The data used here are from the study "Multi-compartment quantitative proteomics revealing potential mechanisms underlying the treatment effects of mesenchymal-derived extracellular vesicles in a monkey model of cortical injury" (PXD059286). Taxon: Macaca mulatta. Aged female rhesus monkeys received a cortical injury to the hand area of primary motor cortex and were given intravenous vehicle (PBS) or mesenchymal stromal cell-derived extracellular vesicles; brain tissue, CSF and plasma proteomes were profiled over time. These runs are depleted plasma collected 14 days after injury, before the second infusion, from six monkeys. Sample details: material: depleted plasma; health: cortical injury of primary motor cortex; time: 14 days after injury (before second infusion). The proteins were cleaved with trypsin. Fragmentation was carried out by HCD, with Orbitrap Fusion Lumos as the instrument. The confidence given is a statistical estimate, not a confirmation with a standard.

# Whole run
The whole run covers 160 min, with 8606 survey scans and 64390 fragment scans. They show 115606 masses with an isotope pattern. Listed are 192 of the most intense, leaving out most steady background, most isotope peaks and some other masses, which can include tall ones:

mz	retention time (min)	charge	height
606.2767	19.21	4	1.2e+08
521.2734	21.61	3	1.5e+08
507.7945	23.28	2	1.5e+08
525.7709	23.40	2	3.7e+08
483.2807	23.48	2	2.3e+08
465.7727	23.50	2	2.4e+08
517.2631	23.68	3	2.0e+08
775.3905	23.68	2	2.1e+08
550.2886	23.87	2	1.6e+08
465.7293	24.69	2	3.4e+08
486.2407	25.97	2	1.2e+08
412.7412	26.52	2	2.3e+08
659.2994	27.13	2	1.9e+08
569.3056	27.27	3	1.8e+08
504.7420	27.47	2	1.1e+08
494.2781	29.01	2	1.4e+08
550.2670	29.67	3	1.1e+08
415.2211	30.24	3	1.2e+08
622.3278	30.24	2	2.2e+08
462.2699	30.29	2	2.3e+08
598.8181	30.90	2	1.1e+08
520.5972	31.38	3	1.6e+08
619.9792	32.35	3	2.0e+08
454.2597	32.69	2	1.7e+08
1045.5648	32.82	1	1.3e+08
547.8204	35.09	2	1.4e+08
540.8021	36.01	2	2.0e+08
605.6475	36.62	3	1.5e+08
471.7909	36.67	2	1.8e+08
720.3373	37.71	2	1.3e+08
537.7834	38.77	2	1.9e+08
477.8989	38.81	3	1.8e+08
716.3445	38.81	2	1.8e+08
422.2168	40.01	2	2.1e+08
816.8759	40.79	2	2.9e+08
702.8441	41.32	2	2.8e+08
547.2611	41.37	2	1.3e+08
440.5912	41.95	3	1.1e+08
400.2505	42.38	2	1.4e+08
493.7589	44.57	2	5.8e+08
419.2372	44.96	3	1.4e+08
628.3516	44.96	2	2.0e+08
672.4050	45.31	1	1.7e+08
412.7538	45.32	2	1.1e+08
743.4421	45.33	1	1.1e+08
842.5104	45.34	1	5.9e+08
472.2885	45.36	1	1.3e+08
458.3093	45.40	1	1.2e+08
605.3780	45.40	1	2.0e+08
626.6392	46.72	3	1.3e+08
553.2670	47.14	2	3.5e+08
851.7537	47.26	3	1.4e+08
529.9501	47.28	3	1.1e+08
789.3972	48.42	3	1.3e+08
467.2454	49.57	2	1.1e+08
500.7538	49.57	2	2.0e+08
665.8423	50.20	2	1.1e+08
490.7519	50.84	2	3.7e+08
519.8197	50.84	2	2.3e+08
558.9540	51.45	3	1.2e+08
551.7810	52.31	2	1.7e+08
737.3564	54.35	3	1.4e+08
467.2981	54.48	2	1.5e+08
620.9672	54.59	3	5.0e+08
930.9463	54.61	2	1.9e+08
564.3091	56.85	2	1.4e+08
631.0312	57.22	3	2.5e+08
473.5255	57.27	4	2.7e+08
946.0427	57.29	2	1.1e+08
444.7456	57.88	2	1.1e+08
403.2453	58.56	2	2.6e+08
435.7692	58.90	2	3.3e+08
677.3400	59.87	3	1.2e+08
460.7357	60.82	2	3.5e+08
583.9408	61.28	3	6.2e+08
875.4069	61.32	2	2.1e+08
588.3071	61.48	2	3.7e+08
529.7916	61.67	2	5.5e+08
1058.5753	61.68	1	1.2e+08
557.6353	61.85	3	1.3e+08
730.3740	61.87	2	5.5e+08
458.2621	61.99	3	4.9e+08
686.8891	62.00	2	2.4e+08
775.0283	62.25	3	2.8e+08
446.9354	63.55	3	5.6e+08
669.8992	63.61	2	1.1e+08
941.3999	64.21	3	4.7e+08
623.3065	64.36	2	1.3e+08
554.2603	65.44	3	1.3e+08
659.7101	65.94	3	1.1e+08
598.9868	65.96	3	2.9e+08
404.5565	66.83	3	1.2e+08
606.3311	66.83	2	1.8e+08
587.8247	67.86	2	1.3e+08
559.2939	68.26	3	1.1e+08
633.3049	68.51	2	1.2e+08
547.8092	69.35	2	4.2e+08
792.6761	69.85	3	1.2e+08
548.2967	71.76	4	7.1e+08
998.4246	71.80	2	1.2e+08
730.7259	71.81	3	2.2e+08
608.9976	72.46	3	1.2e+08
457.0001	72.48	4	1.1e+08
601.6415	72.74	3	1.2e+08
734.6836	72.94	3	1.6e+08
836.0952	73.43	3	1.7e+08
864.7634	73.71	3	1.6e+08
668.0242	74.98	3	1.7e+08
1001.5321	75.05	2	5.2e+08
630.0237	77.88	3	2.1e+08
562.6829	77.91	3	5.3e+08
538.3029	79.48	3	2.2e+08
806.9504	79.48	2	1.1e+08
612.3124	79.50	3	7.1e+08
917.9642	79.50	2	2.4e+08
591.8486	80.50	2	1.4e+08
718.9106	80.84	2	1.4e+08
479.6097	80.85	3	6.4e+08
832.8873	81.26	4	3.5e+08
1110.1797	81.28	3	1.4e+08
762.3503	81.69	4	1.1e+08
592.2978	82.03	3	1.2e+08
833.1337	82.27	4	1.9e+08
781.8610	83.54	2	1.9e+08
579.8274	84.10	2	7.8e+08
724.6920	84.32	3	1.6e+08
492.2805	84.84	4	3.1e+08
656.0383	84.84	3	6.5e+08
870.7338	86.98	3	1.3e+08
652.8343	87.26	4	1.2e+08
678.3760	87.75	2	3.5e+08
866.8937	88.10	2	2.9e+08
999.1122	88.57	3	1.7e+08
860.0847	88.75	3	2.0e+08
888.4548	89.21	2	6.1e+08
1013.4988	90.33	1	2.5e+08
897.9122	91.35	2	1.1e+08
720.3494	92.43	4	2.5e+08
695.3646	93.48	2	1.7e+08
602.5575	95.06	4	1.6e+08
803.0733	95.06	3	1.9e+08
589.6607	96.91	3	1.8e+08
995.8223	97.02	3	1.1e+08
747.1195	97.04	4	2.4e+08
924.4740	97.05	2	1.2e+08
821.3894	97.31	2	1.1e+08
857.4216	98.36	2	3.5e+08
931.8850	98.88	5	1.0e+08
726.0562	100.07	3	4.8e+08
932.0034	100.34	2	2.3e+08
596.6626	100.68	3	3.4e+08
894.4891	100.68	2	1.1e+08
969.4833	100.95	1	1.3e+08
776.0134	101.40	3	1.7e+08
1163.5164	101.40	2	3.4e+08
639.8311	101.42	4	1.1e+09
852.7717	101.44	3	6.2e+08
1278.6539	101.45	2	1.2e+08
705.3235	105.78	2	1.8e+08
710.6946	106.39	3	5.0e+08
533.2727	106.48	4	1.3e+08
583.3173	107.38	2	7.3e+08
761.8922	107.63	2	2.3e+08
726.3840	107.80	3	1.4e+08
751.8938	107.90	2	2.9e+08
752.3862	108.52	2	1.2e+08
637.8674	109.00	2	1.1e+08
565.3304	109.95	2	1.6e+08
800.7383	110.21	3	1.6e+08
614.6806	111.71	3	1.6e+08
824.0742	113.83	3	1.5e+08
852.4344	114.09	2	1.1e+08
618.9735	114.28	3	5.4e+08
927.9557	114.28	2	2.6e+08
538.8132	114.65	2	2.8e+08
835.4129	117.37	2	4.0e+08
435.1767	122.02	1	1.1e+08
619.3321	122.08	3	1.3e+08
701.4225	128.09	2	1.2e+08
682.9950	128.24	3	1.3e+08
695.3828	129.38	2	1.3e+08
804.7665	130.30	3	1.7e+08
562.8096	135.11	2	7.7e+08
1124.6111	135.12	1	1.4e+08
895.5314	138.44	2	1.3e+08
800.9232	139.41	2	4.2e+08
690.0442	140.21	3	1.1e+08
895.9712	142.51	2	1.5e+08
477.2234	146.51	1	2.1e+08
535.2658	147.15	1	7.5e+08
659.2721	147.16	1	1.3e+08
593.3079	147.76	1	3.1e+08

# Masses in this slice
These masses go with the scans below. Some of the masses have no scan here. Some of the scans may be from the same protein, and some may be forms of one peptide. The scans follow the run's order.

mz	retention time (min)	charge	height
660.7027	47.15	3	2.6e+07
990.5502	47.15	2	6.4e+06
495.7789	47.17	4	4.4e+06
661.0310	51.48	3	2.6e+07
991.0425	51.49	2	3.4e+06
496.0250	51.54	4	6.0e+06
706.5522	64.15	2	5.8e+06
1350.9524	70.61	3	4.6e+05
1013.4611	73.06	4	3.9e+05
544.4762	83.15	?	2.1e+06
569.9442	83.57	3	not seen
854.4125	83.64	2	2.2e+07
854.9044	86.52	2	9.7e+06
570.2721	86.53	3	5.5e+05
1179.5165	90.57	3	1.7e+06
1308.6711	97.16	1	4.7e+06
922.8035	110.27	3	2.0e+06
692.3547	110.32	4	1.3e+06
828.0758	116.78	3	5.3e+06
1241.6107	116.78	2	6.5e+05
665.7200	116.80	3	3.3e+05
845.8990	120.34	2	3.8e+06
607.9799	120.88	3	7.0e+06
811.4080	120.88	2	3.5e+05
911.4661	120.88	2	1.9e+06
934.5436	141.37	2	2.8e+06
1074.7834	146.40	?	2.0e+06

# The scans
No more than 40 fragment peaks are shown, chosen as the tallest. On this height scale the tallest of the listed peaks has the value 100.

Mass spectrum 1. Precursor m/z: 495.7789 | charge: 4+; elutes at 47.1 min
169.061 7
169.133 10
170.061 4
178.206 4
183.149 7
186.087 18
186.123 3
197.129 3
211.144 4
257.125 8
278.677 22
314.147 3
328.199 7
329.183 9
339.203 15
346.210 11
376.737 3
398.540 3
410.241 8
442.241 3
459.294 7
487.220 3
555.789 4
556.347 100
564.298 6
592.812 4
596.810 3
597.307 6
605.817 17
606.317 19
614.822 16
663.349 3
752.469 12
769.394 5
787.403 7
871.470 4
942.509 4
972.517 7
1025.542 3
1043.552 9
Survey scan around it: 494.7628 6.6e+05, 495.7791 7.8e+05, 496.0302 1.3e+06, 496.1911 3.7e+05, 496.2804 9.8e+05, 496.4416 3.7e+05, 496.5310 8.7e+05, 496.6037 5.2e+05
Likeliest peptide: ANAGKPKDPTFTPVPIQAK (confidence 0.99)
Source protein: Angiotensinogen (AGT, G7MFR4)
Matched peaks: 169.061 [b2-17], 169.133 [PV-28 internal], 183.149 [PI-28 internal], 186.087 [b2], 186.123 [GK internal], 197.129 [PV internal], 211.144 [PI internal], 257.125 [b3], 278.677 [y5^2+], 314.147 [b4], 328.199 [y3-18], 329.183 [y3-17], 339.203 [PIQ internal], 346.210 [y3], 376.737 [y7^2+], 410.241 [PIQA internal], 442.241 [b5], 459.294 [y4], 555.789 [b11-17^2+], 556.347 [y5], 564.298 [b11^2+], 605.817 [b12-18^2+], 606.317 [b12-18^2+ iso1], 614.822 [b12^2+], 663.349 [b13^2+], 752.469 [y7]

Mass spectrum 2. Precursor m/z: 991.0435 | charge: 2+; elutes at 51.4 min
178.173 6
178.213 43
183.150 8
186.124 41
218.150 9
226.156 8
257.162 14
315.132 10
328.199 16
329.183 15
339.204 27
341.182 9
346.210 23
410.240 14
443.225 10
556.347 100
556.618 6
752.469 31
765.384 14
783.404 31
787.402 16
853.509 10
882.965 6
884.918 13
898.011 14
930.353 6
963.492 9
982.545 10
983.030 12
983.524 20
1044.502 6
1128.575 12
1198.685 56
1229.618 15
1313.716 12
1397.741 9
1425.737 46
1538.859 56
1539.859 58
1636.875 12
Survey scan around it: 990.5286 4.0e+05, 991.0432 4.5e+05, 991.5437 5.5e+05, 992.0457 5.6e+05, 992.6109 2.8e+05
Against scan 1, the neutral mass is about 0.99 Da heavier. Recurring here: that scan's y3, y5 and y7. Moved by the same mass: scan 1's b4 to 315.132, b5 to 443.225.
Likeliest peptide: AN[Deamidated]AGKPKDPTFTPVPIQAK (confidence 0.98)
Source protein: Angiotensinogen (AGT, G7MFR4)
Matched peaks: 186.124 [GK internal], 218.150 [y2], 226.156 [KP internal], 257.162 [AGK internal], 315.132 [b4], 328.199 [y3-18], 329.183 [y3-17], 339.204 [PIQ internal], 341.182 [PKD internal], 346.210 [y3], 410.240 [PIQA internal], 443.225 [b5], 556.347 [y5], 752.469 [y7], 765.384 [b8-18], 783.404 [b8], 853.509 [y8], 898.011 [y17^2+], 963.492 [b10-18], 1128.575 [b11], 1198.685 [y11], 1229.618 [b12], 1313.716 [y12], 1397.741 [a14], 1425.737 [b14], 1538.859 [y14], 1539.859 [y14 iso1]

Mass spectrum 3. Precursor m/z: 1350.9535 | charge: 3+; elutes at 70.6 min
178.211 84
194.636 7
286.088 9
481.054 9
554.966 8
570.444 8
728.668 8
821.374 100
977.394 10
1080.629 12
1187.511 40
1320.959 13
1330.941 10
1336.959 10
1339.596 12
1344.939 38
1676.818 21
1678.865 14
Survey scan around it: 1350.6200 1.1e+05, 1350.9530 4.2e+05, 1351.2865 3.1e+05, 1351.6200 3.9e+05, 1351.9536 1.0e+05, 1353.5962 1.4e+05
Likeliest peptide: GSPVRQC[Carbamidomethyl]RPNGMWDGETAVC[Carbamidomethyl]DNGAGHC[Carbamidomethyl]PNPGISLGAVR via the M+1 peak (confidence 0.60)
Source protein: a variant or close relative of Complement C2 (C2, F6YJW2), if the peptide is right
Matched peaks: 821.374 [b14^2+], 1080.629 [y11], 1187.511 [b21^2+], 1344.939 [precursor-17^3+], 1676.818 [y17]

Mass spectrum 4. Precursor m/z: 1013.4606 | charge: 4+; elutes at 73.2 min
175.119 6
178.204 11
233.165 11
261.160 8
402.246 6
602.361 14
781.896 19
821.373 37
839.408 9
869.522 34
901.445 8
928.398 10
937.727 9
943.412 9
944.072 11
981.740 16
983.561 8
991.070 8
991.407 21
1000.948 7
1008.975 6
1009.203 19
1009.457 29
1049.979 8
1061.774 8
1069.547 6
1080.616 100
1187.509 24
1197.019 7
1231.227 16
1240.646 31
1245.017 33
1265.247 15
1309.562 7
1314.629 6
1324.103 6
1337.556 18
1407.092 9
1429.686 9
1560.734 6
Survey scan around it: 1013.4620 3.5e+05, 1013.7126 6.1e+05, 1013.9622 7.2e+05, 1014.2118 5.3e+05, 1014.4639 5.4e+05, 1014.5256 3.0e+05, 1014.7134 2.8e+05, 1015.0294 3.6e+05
Likeliest peptide: GSPVRQC[Carbamidomethyl]RPNGMWDGETAVC[Carbamidomethyl]DN[Deamidated]GAGHC[Carbamidomethyl]PNPGISLGAVR (confidence 0.90)
Source protein: a variant or close relative of Complement C2 (C2, F6YJW2)
Matched peaks: 175.119 [y1], 402.246 [y4], 602.361 [y6], 781.896 [y16^2+], 821.373 [b14^2+], 839.408 [y17^2+], 869.522 [y9], 937.727 [b26^3+], 983.561 [y10], 991.070 [b27^3+], 991.407 [b27^3+ iso1], 1009.203 [precursor-17^4+], 1009.457 [precursor-17^4+ iso1], 1049.979 [b19^2+], 1080.616 [y11], 1187.509 [b21^2+], 1240.646 [y12], 1245.017 [b22^2+], 1337.556 [b25^2+]

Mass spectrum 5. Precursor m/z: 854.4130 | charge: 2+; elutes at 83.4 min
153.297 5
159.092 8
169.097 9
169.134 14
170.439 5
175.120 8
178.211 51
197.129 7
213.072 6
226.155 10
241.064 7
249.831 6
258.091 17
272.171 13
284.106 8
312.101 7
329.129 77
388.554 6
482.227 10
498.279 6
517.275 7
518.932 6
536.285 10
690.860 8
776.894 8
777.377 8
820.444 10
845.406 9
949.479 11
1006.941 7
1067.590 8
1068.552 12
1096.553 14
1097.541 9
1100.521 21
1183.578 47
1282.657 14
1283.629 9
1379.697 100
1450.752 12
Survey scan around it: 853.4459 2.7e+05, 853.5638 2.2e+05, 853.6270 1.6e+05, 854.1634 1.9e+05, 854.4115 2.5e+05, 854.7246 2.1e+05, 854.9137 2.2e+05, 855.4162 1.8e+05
Likeliest peptide: C[Carbamidomethyl]PAPVSFENGIYTPR (confidence 0.99)
Source protein: a variant or close relative of Complement C2 (C2, F6YJW2)
Matched peaks: 169.097 [PA internal], 169.134 [PV-28 internal], 175.120 [y1], 197.129 [PV internal], 258.091 [b2], 272.171 [y2], 329.129 [b3], 536.285 [y4], 820.444 [y7], 845.406 [precursor-18^2+], 949.479 [y8], 1096.553 [y9], 1183.578 [y10], 1282.657 [y11], 1379.697 [y12], 1450.752 [y13]

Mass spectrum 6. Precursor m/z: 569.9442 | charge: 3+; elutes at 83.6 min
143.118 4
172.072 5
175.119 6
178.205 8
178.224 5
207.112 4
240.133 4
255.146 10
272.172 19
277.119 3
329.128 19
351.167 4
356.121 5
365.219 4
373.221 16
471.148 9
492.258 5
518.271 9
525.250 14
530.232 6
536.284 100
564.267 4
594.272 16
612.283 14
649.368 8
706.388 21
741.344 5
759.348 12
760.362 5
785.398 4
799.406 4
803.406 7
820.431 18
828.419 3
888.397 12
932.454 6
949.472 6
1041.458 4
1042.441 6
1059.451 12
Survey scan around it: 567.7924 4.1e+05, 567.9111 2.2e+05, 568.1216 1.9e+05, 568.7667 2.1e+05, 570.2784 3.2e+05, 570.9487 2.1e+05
The same neutral mass as scan 5, at another charge and at about the same time. Shared peaks include that scan's b3, y1, y2, y4, y7 and y8.
Likeliest peptide: C[Carbamidomethyl]PAPVSFENGIYTPR (confidence 0.98)
Source protein: a variant or close relative of Complement C2 (C2, F6YJW2)
Matched peaks: 172.072 [NG internal], 175.119 [y1], 255.146 [y2-17], 272.172 [y2], 277.119 [FE internal], 329.128 [b3], 365.219 [PAPV internal], 373.221 [y3], 518.271 [y4-18], 525.250 [b5], 536.284 [y4], 564.267 [precursor-17^3+], 594.272 [b6-18], 612.283 [b6], 649.368 [y5], 706.388 [y6], 741.344 [b7-18], 759.348 [b7], 803.406 [y7-17], 820.431 [y7], 888.397 [b8], 932.454 [y8-17], 949.472 [y8], 1041.458 [b10-18], 1042.441 [b10-17], 1059.451 [b10]

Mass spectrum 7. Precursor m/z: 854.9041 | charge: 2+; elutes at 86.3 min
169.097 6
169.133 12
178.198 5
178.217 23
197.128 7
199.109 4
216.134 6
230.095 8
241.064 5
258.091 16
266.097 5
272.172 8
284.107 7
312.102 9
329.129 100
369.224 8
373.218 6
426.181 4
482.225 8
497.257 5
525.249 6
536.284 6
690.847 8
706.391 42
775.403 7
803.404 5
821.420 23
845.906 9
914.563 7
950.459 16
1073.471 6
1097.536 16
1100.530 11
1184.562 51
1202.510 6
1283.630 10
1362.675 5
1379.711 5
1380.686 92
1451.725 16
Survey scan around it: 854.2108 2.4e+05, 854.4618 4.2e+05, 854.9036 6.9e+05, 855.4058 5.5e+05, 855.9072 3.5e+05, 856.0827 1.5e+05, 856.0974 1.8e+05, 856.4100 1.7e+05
Against scan 5, the neutral mass is about 0.98 Da heavier. Shared peaks include that scan's b2, b3, y2 and y4. Shifted by that mass: scan 5's y7 to 821.420, y8 to 950.459, y9 to 1097.536, y10 to 1184.562, y11 to 1283.630.
Likeliest peptide: C[Carbamidomethyl]PAPVSFEN[Deamidated]GIYTPR (confidence 0.99)
Source protein: a variant or close relative of Complement C2 (C2, F6YJW2)
Matched peaks: 169.097 [PA internal], 169.133 [PV-28 internal], 197.128 [PV internal], 199.109 [TP internal], 230.095 [a2], 258.091 [b2], 272.172 [y2], 329.129 [b3], 373.218 [y3], 426.181 [b4], 497.257 [a5], 525.249 [b5], 536.284 [y4], 690.847 [y12^2+], 706.391 [y6], 803.404 [y7-18], 821.420 [y7], 845.906 [precursor-18^2+], 950.459 [y8], 1097.536 [y9], 1184.562 [y10], 1283.630 [y11], 1362.675 [y12-18], 1380.686 [y12], 1451.725 [y13]

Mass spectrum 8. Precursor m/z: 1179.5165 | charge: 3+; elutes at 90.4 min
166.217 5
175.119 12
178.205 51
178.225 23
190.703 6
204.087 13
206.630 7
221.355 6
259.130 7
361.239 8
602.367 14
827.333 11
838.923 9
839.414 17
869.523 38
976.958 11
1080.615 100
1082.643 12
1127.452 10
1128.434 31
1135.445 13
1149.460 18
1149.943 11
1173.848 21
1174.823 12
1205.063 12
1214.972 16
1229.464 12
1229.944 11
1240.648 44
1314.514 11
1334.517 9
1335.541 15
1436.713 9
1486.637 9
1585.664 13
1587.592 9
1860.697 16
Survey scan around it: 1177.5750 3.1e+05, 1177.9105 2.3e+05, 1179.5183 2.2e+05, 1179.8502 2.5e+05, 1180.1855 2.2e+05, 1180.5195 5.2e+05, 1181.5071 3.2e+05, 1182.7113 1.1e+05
Relative to scan 4, this peptide measures about 514.29 Da lighter. Recurring here: that scan's y1, y6, y9, y11 and y12.
Likeliest peptide: [Gln->pyro-Glu]-QC[Carbamidomethyl]RPNGMWDGETAVC[Carbamidomethyl]DNGAGHC[Carbamidomethyl]PNPGISLGAVR (confidence 0.90)
Source protein: a variant or close relative of Complement C2 (C2, F6YJW2)
Matched peaks: 175.119 [y1], 602.367 [y6], 827.333 [b7], 838.923 [y17^2+], 869.523 [y9], 1080.615 [y11], 1128.434 [b9], 1173.848 [precursor-17^3+], 1205.063 [y24^2+], 1240.648 [y12], 1314.514 [b11], 1334.517 [b24^2+], 1585.664 [b14], 1860.697 [b16]

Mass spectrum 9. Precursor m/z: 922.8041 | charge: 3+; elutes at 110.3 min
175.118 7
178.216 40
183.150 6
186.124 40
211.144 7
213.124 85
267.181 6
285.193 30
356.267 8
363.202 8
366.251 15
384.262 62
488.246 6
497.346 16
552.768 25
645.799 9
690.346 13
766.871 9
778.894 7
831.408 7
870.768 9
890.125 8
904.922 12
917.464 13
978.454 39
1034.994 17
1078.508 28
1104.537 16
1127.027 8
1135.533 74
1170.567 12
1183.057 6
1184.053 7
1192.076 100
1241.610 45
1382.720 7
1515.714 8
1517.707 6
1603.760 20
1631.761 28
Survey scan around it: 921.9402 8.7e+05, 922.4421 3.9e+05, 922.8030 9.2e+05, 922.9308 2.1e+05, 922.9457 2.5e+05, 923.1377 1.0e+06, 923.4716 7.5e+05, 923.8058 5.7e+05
Likeliest peptide: VGKVLNSIFFELEADEREPTESTR (confidence 0.99)
Source protein: Angiotensinogen (AGT, G7MFR4)
Matched peaks: 175.118 [y1], 186.124 [GK internal], 267.181 [b3-18], 285.193 [b3], 356.267 [a4], 363.202 [y3], 366.251 [b4-18], 384.262 [b4], 488.246 [y8^2+], 497.346 [b5], 552.768 [y9^2+], 645.799 [y11^2+], 690.346 [y6], 766.871 [y13^2+], 904.922 [y15^2+], 978.454 [y16^2+], 1034.994 [y17^2+], 1078.508 [y18^2+], 1104.537 [y9], 1127.027 [y19-17^2+], 1135.533 [y19^2+], 1183.057 [y20-18^2+], 1192.076 [y20^2+], 1241.610 [y21^2+], 1515.714 [y13-17]

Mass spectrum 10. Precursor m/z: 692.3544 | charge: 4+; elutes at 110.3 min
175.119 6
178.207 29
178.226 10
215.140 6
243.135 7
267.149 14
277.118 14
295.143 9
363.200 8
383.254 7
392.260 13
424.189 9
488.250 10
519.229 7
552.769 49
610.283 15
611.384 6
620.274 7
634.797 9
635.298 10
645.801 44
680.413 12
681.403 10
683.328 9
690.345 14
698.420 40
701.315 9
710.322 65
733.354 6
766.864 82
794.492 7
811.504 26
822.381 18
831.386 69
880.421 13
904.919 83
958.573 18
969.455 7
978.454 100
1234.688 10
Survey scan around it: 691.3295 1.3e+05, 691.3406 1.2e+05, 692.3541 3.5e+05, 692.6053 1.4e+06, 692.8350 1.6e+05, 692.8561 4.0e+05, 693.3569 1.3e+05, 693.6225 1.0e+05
Same neutral mass as scan 9, at another charge and at about the same time. Recurring here: scan 9's y3, y6, y8^2+, y9^2+, y11^2+, y13^2+, y15^2+ and y16^2+.
Likeliest peptide: VGKVLNSIFFELEADEREPTESTR (confidence 0.99)
Source protein: Angiotensinogen (AGT, G7MFR4)
Matched peaks: 175.119 [y1], 215.140 [EL-28 internal], 243.135 [EL internal], 267.149 [FF-28 internal], 277.118 [FE internal], 295.143 [FF internal], 363.200 [y3], 424.189 [FFE internal], 488.250 [y8^2+], 552.769 [y9^2+], 610.283 [y10^2+], 611.384 [b6], 645.801 [y11^2+], 680.413 [b7-18], 690.345 [y6], 698.420 [b7], 701.315 [y12-18^2+], 710.322 [y12^2+], 766.864 [y13^2+], 811.504 [b8], 822.381 [y14-18^2+], 831.386 [y14^2+], 904.919 [y15^2+], 958.573 [b9], 969.455 [y16-18^2+], 978.454 [y16^2+], 1234.688 [b11]

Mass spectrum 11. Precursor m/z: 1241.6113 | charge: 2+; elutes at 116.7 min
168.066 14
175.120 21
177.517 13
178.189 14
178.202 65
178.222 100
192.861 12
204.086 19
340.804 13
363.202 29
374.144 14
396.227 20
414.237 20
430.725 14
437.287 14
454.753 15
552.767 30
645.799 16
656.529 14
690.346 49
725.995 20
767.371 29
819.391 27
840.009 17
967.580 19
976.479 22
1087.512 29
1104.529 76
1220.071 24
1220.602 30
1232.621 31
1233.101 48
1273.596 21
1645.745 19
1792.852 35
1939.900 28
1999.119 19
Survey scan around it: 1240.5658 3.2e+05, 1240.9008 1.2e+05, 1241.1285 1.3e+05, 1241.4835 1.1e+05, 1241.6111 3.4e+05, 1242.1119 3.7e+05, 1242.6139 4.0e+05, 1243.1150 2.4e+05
Against scan 10, this peptide measures about 284.18 Da lighter. Recurring here: that scan's y1, y3, y6 and y11^2+. Shifted by that mass: that scan's b7 to 414.237 (b4 here).
Likeliest peptide: VLNSIFFELEADEREPTESTR (confidence 0.90)
Source protein: Angiotensinogen (AGT, G7MFR4)
Matched peaks: 175.120 [y1], 363.202 [y3], 396.227 [b4-18], 414.237 [b4], 645.799 [y11^2+], 690.346 [y6], 819.391 [y7], 1087.512 [y9-17], 1104.529 [y9], 1232.621 [precursor-18^2+], 1233.101 [precursor-17^2+], 1792.852 [b15]

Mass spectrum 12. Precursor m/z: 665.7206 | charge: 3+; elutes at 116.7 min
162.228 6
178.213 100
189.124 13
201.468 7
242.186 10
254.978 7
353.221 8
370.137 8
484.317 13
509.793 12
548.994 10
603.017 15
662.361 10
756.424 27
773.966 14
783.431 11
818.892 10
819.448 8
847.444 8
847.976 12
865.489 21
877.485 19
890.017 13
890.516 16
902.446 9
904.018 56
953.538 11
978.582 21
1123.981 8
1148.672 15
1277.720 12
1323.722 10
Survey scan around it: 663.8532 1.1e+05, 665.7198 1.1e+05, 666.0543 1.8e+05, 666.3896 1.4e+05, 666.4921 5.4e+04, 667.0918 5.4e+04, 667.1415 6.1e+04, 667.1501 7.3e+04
Likeliest peptide: LKLEPHEGLLLRFPYVA (confidence 0.99)
Source protein: Amino acid transporter heavy chain SLC3A2 (EGK_06090, G7NCR8)
Matched peaks: 189.124 [y2], 242.186 [b2], 484.317 [b4], 756.424 [y13^2+], 773.966 [b13^2+], 865.489 [y7], 877.485 [y15^2+], 904.018 [b15^2+], 953.538 [b16^2+], 978.582 [y8], 1148.672 [y10], 1277.720 [y11]

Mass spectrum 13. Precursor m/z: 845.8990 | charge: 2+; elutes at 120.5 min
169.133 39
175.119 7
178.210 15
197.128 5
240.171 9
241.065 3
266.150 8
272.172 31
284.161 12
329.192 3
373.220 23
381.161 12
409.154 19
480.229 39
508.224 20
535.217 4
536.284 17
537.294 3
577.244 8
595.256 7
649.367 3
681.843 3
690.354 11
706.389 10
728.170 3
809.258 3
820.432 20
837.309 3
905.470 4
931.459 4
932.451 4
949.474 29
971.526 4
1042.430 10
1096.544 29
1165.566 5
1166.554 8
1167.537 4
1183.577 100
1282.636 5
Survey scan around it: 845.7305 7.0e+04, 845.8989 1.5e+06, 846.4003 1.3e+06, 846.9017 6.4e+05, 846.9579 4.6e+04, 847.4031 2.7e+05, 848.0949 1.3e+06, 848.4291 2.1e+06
Relative to scan 6, the neutral mass is about 17.03 Da lighter. The peaks in common include that scan's y1, y2, y3, y4, y5, y6, y7 and y8. Moved by the same mass: that scan's b5 to 508.224, b6 to 595.256, b10 to 1042.430.
Likeliest peptide: C[Pyro-carbamidomethyl]PAPVSFENGIYTPR (confidence 0.75)
Source protein: a variant or close relative of Complement C2 (C2, F6YJW2), if the peptide is right
Matched peaks: 169.133 [PV-28 internal], 175.119 [y1], 197.128 [PV internal], 241.065 [b2], 266.150 [PAP internal], 272.172 [y2], 284.161 [PVS internal], 373.220 [y3], 381.161 [a4], 409.154 [b4], 480.229 [a5], 508.224 [b5], 536.284 [y4], 577.244 [b6-18], 595.256 [b6], 649.367 [y5], 681.843 [y12-17^2+], 690.354 [y12^2+], 706.389 [y6], 820.432 [y7], 931.459 [y8-18], 932.451 [y8-17], 949.474 [y8], 1042.430 [b10], 1096.544 [y9], 1165.566 [y10-18], 1166.554 [y10-17], 1183.577 [y10], 1282.636 [y11]

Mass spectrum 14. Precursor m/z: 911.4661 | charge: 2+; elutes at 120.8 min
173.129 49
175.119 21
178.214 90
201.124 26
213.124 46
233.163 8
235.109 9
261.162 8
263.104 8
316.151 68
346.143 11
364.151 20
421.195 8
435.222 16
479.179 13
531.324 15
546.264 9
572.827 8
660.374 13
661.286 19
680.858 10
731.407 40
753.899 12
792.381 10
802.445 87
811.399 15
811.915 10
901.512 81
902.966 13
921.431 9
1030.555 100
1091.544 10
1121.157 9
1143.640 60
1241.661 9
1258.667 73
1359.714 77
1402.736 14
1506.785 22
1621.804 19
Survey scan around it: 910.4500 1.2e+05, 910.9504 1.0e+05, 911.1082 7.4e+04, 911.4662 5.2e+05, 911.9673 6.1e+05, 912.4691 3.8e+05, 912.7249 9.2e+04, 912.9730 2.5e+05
Likeliest peptide: SLDFTDLEVAAEKIDR (confidence 0.99)
Source protein: Angiotensinogen (AGT, G7MFR4)
Matched peaks: 173.129 [a2], 175.119 [y1], 201.124 [b2], 235.109 [DF-28 internal], 263.104 [DF internal], 316.151 [b3], 346.143 [DFT-18 internal], 364.151 [DFT internal], 479.179 [DFTD internal], 531.324 [y4], 546.264 [b5-18], 660.374 [y5], 661.286 [b6-18], 731.407 [y6], 753.899 [y13^2+], 792.381 [b7], 802.445 [y7], 811.399 [y14^2+], 901.512 [y8], 902.966 [precursor-17^2+], 921.431 [b8], 1030.555 [y9], 1143.640 [y10], 1258.667 [y11], 1359.714 [y12], 1506.785 [y13], 1621.804 [y14]

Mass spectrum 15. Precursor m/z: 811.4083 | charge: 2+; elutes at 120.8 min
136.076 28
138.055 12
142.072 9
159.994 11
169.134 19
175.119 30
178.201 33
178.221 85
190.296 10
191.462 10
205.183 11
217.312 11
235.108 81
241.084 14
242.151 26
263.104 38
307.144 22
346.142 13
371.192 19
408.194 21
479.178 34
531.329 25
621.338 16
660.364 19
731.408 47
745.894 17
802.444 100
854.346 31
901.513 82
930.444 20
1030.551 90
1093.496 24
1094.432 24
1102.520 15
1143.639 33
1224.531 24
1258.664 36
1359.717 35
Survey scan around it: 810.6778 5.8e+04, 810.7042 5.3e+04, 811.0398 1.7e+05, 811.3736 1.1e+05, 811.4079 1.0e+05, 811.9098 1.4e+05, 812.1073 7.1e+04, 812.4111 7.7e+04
Compared with scan 14, the neutral mass is about 200.12 Da lighter. The two peak together, so the shorter may have broken off the longer in the ion source. Shared peaks include that scan's y5, y6, y7, y8, y9, y10, y11 and y12.
Likeliest peptide: DFTDLEVAAEKIDR (confidence 0.99)
Source protein: Angiotensinogen (AGT, G7MFR4)
Matched peaks: 175.119 [y1], 235.108 [a2], 242.151 [VAA internal], 263.104 [b2], 346.142 [b3-18], 371.192 [EVAA internal], 479.178 [b4], 531.329 [y4], 660.364 [y5], 731.408 [y6], 802.444 [y7], 901.513 [y8], 1030.551 [y9], 1143.639 [y10], 1258.664 [y11], 1359.717 [y12]

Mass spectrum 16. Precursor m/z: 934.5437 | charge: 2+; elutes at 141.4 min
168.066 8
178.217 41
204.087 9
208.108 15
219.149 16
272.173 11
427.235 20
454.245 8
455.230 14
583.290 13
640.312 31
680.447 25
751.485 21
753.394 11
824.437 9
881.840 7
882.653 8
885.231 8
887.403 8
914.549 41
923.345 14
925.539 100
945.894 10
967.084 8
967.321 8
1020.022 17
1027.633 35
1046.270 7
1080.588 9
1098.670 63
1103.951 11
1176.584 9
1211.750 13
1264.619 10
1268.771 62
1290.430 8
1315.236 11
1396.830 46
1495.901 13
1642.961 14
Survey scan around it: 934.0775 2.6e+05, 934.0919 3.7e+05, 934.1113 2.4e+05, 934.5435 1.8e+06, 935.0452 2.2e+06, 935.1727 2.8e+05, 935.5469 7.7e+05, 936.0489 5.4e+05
Likeliest peptide: QPFVQGLALYAPVVLPR (confidence 0.99)
Source protein: Angiotensinogen (AGT, G7MFR4)
Matched peaks: 208.108 [b2-18], 272.173 [y2], 454.245 [b4-18], 455.230 [b4-17], 583.290 [b5-17], 640.312 [b6-17], 680.447 [y6], 751.485 [y7], 753.394 [b7-17], 824.437 [b8-17], 914.549 [y8], 925.539 [precursor-18^2+], 1027.633 [y9], 1098.670 [y10], 1211.750 [y11], 1268.771 [y12], 1396.830 [y13], 1495.901 [y14], 1642.961 [y15]

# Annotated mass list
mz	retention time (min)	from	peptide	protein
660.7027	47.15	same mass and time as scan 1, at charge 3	ANAGKPKDPTFTPVPIQAK	AGT
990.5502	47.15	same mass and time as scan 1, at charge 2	ANAGKPKDPTFTPVPIQAK	AGT
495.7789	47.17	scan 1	ANAGKPKDPTFTPVPIQAK	AGT
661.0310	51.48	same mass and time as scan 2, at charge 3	AN[Deamidated]AGKPKDPTFTPVPIQAK	AGT
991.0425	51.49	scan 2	AN[Deamidated]AGKPKDPTFTPVPIQAK	AGT
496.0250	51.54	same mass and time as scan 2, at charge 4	AN[Deamidated]AGKPKDPTFTPVPIQAK	AGT
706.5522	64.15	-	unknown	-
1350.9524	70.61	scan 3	GSPVRQC[Carbamidomethyl]RPNGMWDGETAVC[Carbamidomethyl]DNGAGHC[Carbamidomethyl]PNPGISLGAVR via the M+1 peak (uncertain)	a variant or close relative of Complement C2 (F6YJW2), if the peptide is right
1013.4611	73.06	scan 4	GSPVRQC[Carbamidomethyl]RPNGMWDGETAVC[Carbamidomethyl]DN[Deamidated]GAGHC[Carbamidomethyl]PNPGISLGAVR	a variant or close relative of Complement C2 (F6YJW2)
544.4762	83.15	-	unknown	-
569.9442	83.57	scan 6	C[Carbamidomethyl]PAPVSFENGIYTPR	a variant or close relative of Complement C2 (F6YJW2)
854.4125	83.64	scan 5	C[Carbamidomethyl]PAPVSFENGIYTPR	a variant or close relative of Complement C2 (F6YJW2)
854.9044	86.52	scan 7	C[Carbamidomethyl]PAPVSFEN[Deamidated]GIYTPR	a variant or close relative of Complement C2 (F6YJW2)
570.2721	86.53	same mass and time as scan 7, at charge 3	C[Carbamidomethyl]PAPVSFEN[Deamidated]GIYTPR	a variant or close relative of Complement C2 (F6YJW2)
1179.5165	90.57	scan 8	[Gln->pyro-Glu]-QC[Carbamidomethyl]RPNGMWDGETAVC[Carbamidomethyl]DNGAGHC[Carbamidomethyl]PNPGISLGAVR	a variant or close relative of Complement C2 (F6YJW2)
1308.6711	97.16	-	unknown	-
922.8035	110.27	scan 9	VGKVLNSIFFELEADEREPTESTR	AGT
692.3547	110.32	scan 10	VGKVLNSIFFELEADEREPTESTR	AGT
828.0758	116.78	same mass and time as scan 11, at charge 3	VLNSIFFELEADEREPTESTR	AGT
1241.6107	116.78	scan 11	VLNSIFFELEADEREPTESTR	AGT
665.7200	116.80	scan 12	LKLEPHEGLLLRFPYVA	Amino acid transporter heavy chain SLC3A2 (G7NCR8)
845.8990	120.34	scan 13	C[Pyro-carbamidomethyl]PAPVSFENGIYTPR (uncertain)	a variant or close relative of Complement C2 (F6YJW2), if the peptide is right
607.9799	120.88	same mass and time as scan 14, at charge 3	SLDFTDLEVAAEKIDR	AGT
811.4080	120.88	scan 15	DFTDLEVAAEKIDR	AGT
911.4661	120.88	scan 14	SLDFTDLEVAAEKIDR	AGT
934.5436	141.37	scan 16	QPFVQGLALYAPVVLPR	AGT
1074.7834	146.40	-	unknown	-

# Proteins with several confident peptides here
- Scans 1, 2, 9, 10, 11, 14, 15 and 16: 6 peptides of Angiotensinogen (AGT, G7MFR4). These scans cover residues 57-75, 221-253 and 421-444 of its 485 residues.
- Scans 4, 5, 6, 7 and 8: 3 peptides of Complement C2 (C2, F6YJW2) or of its close relatives. Scans 3 and 13 may belong here too.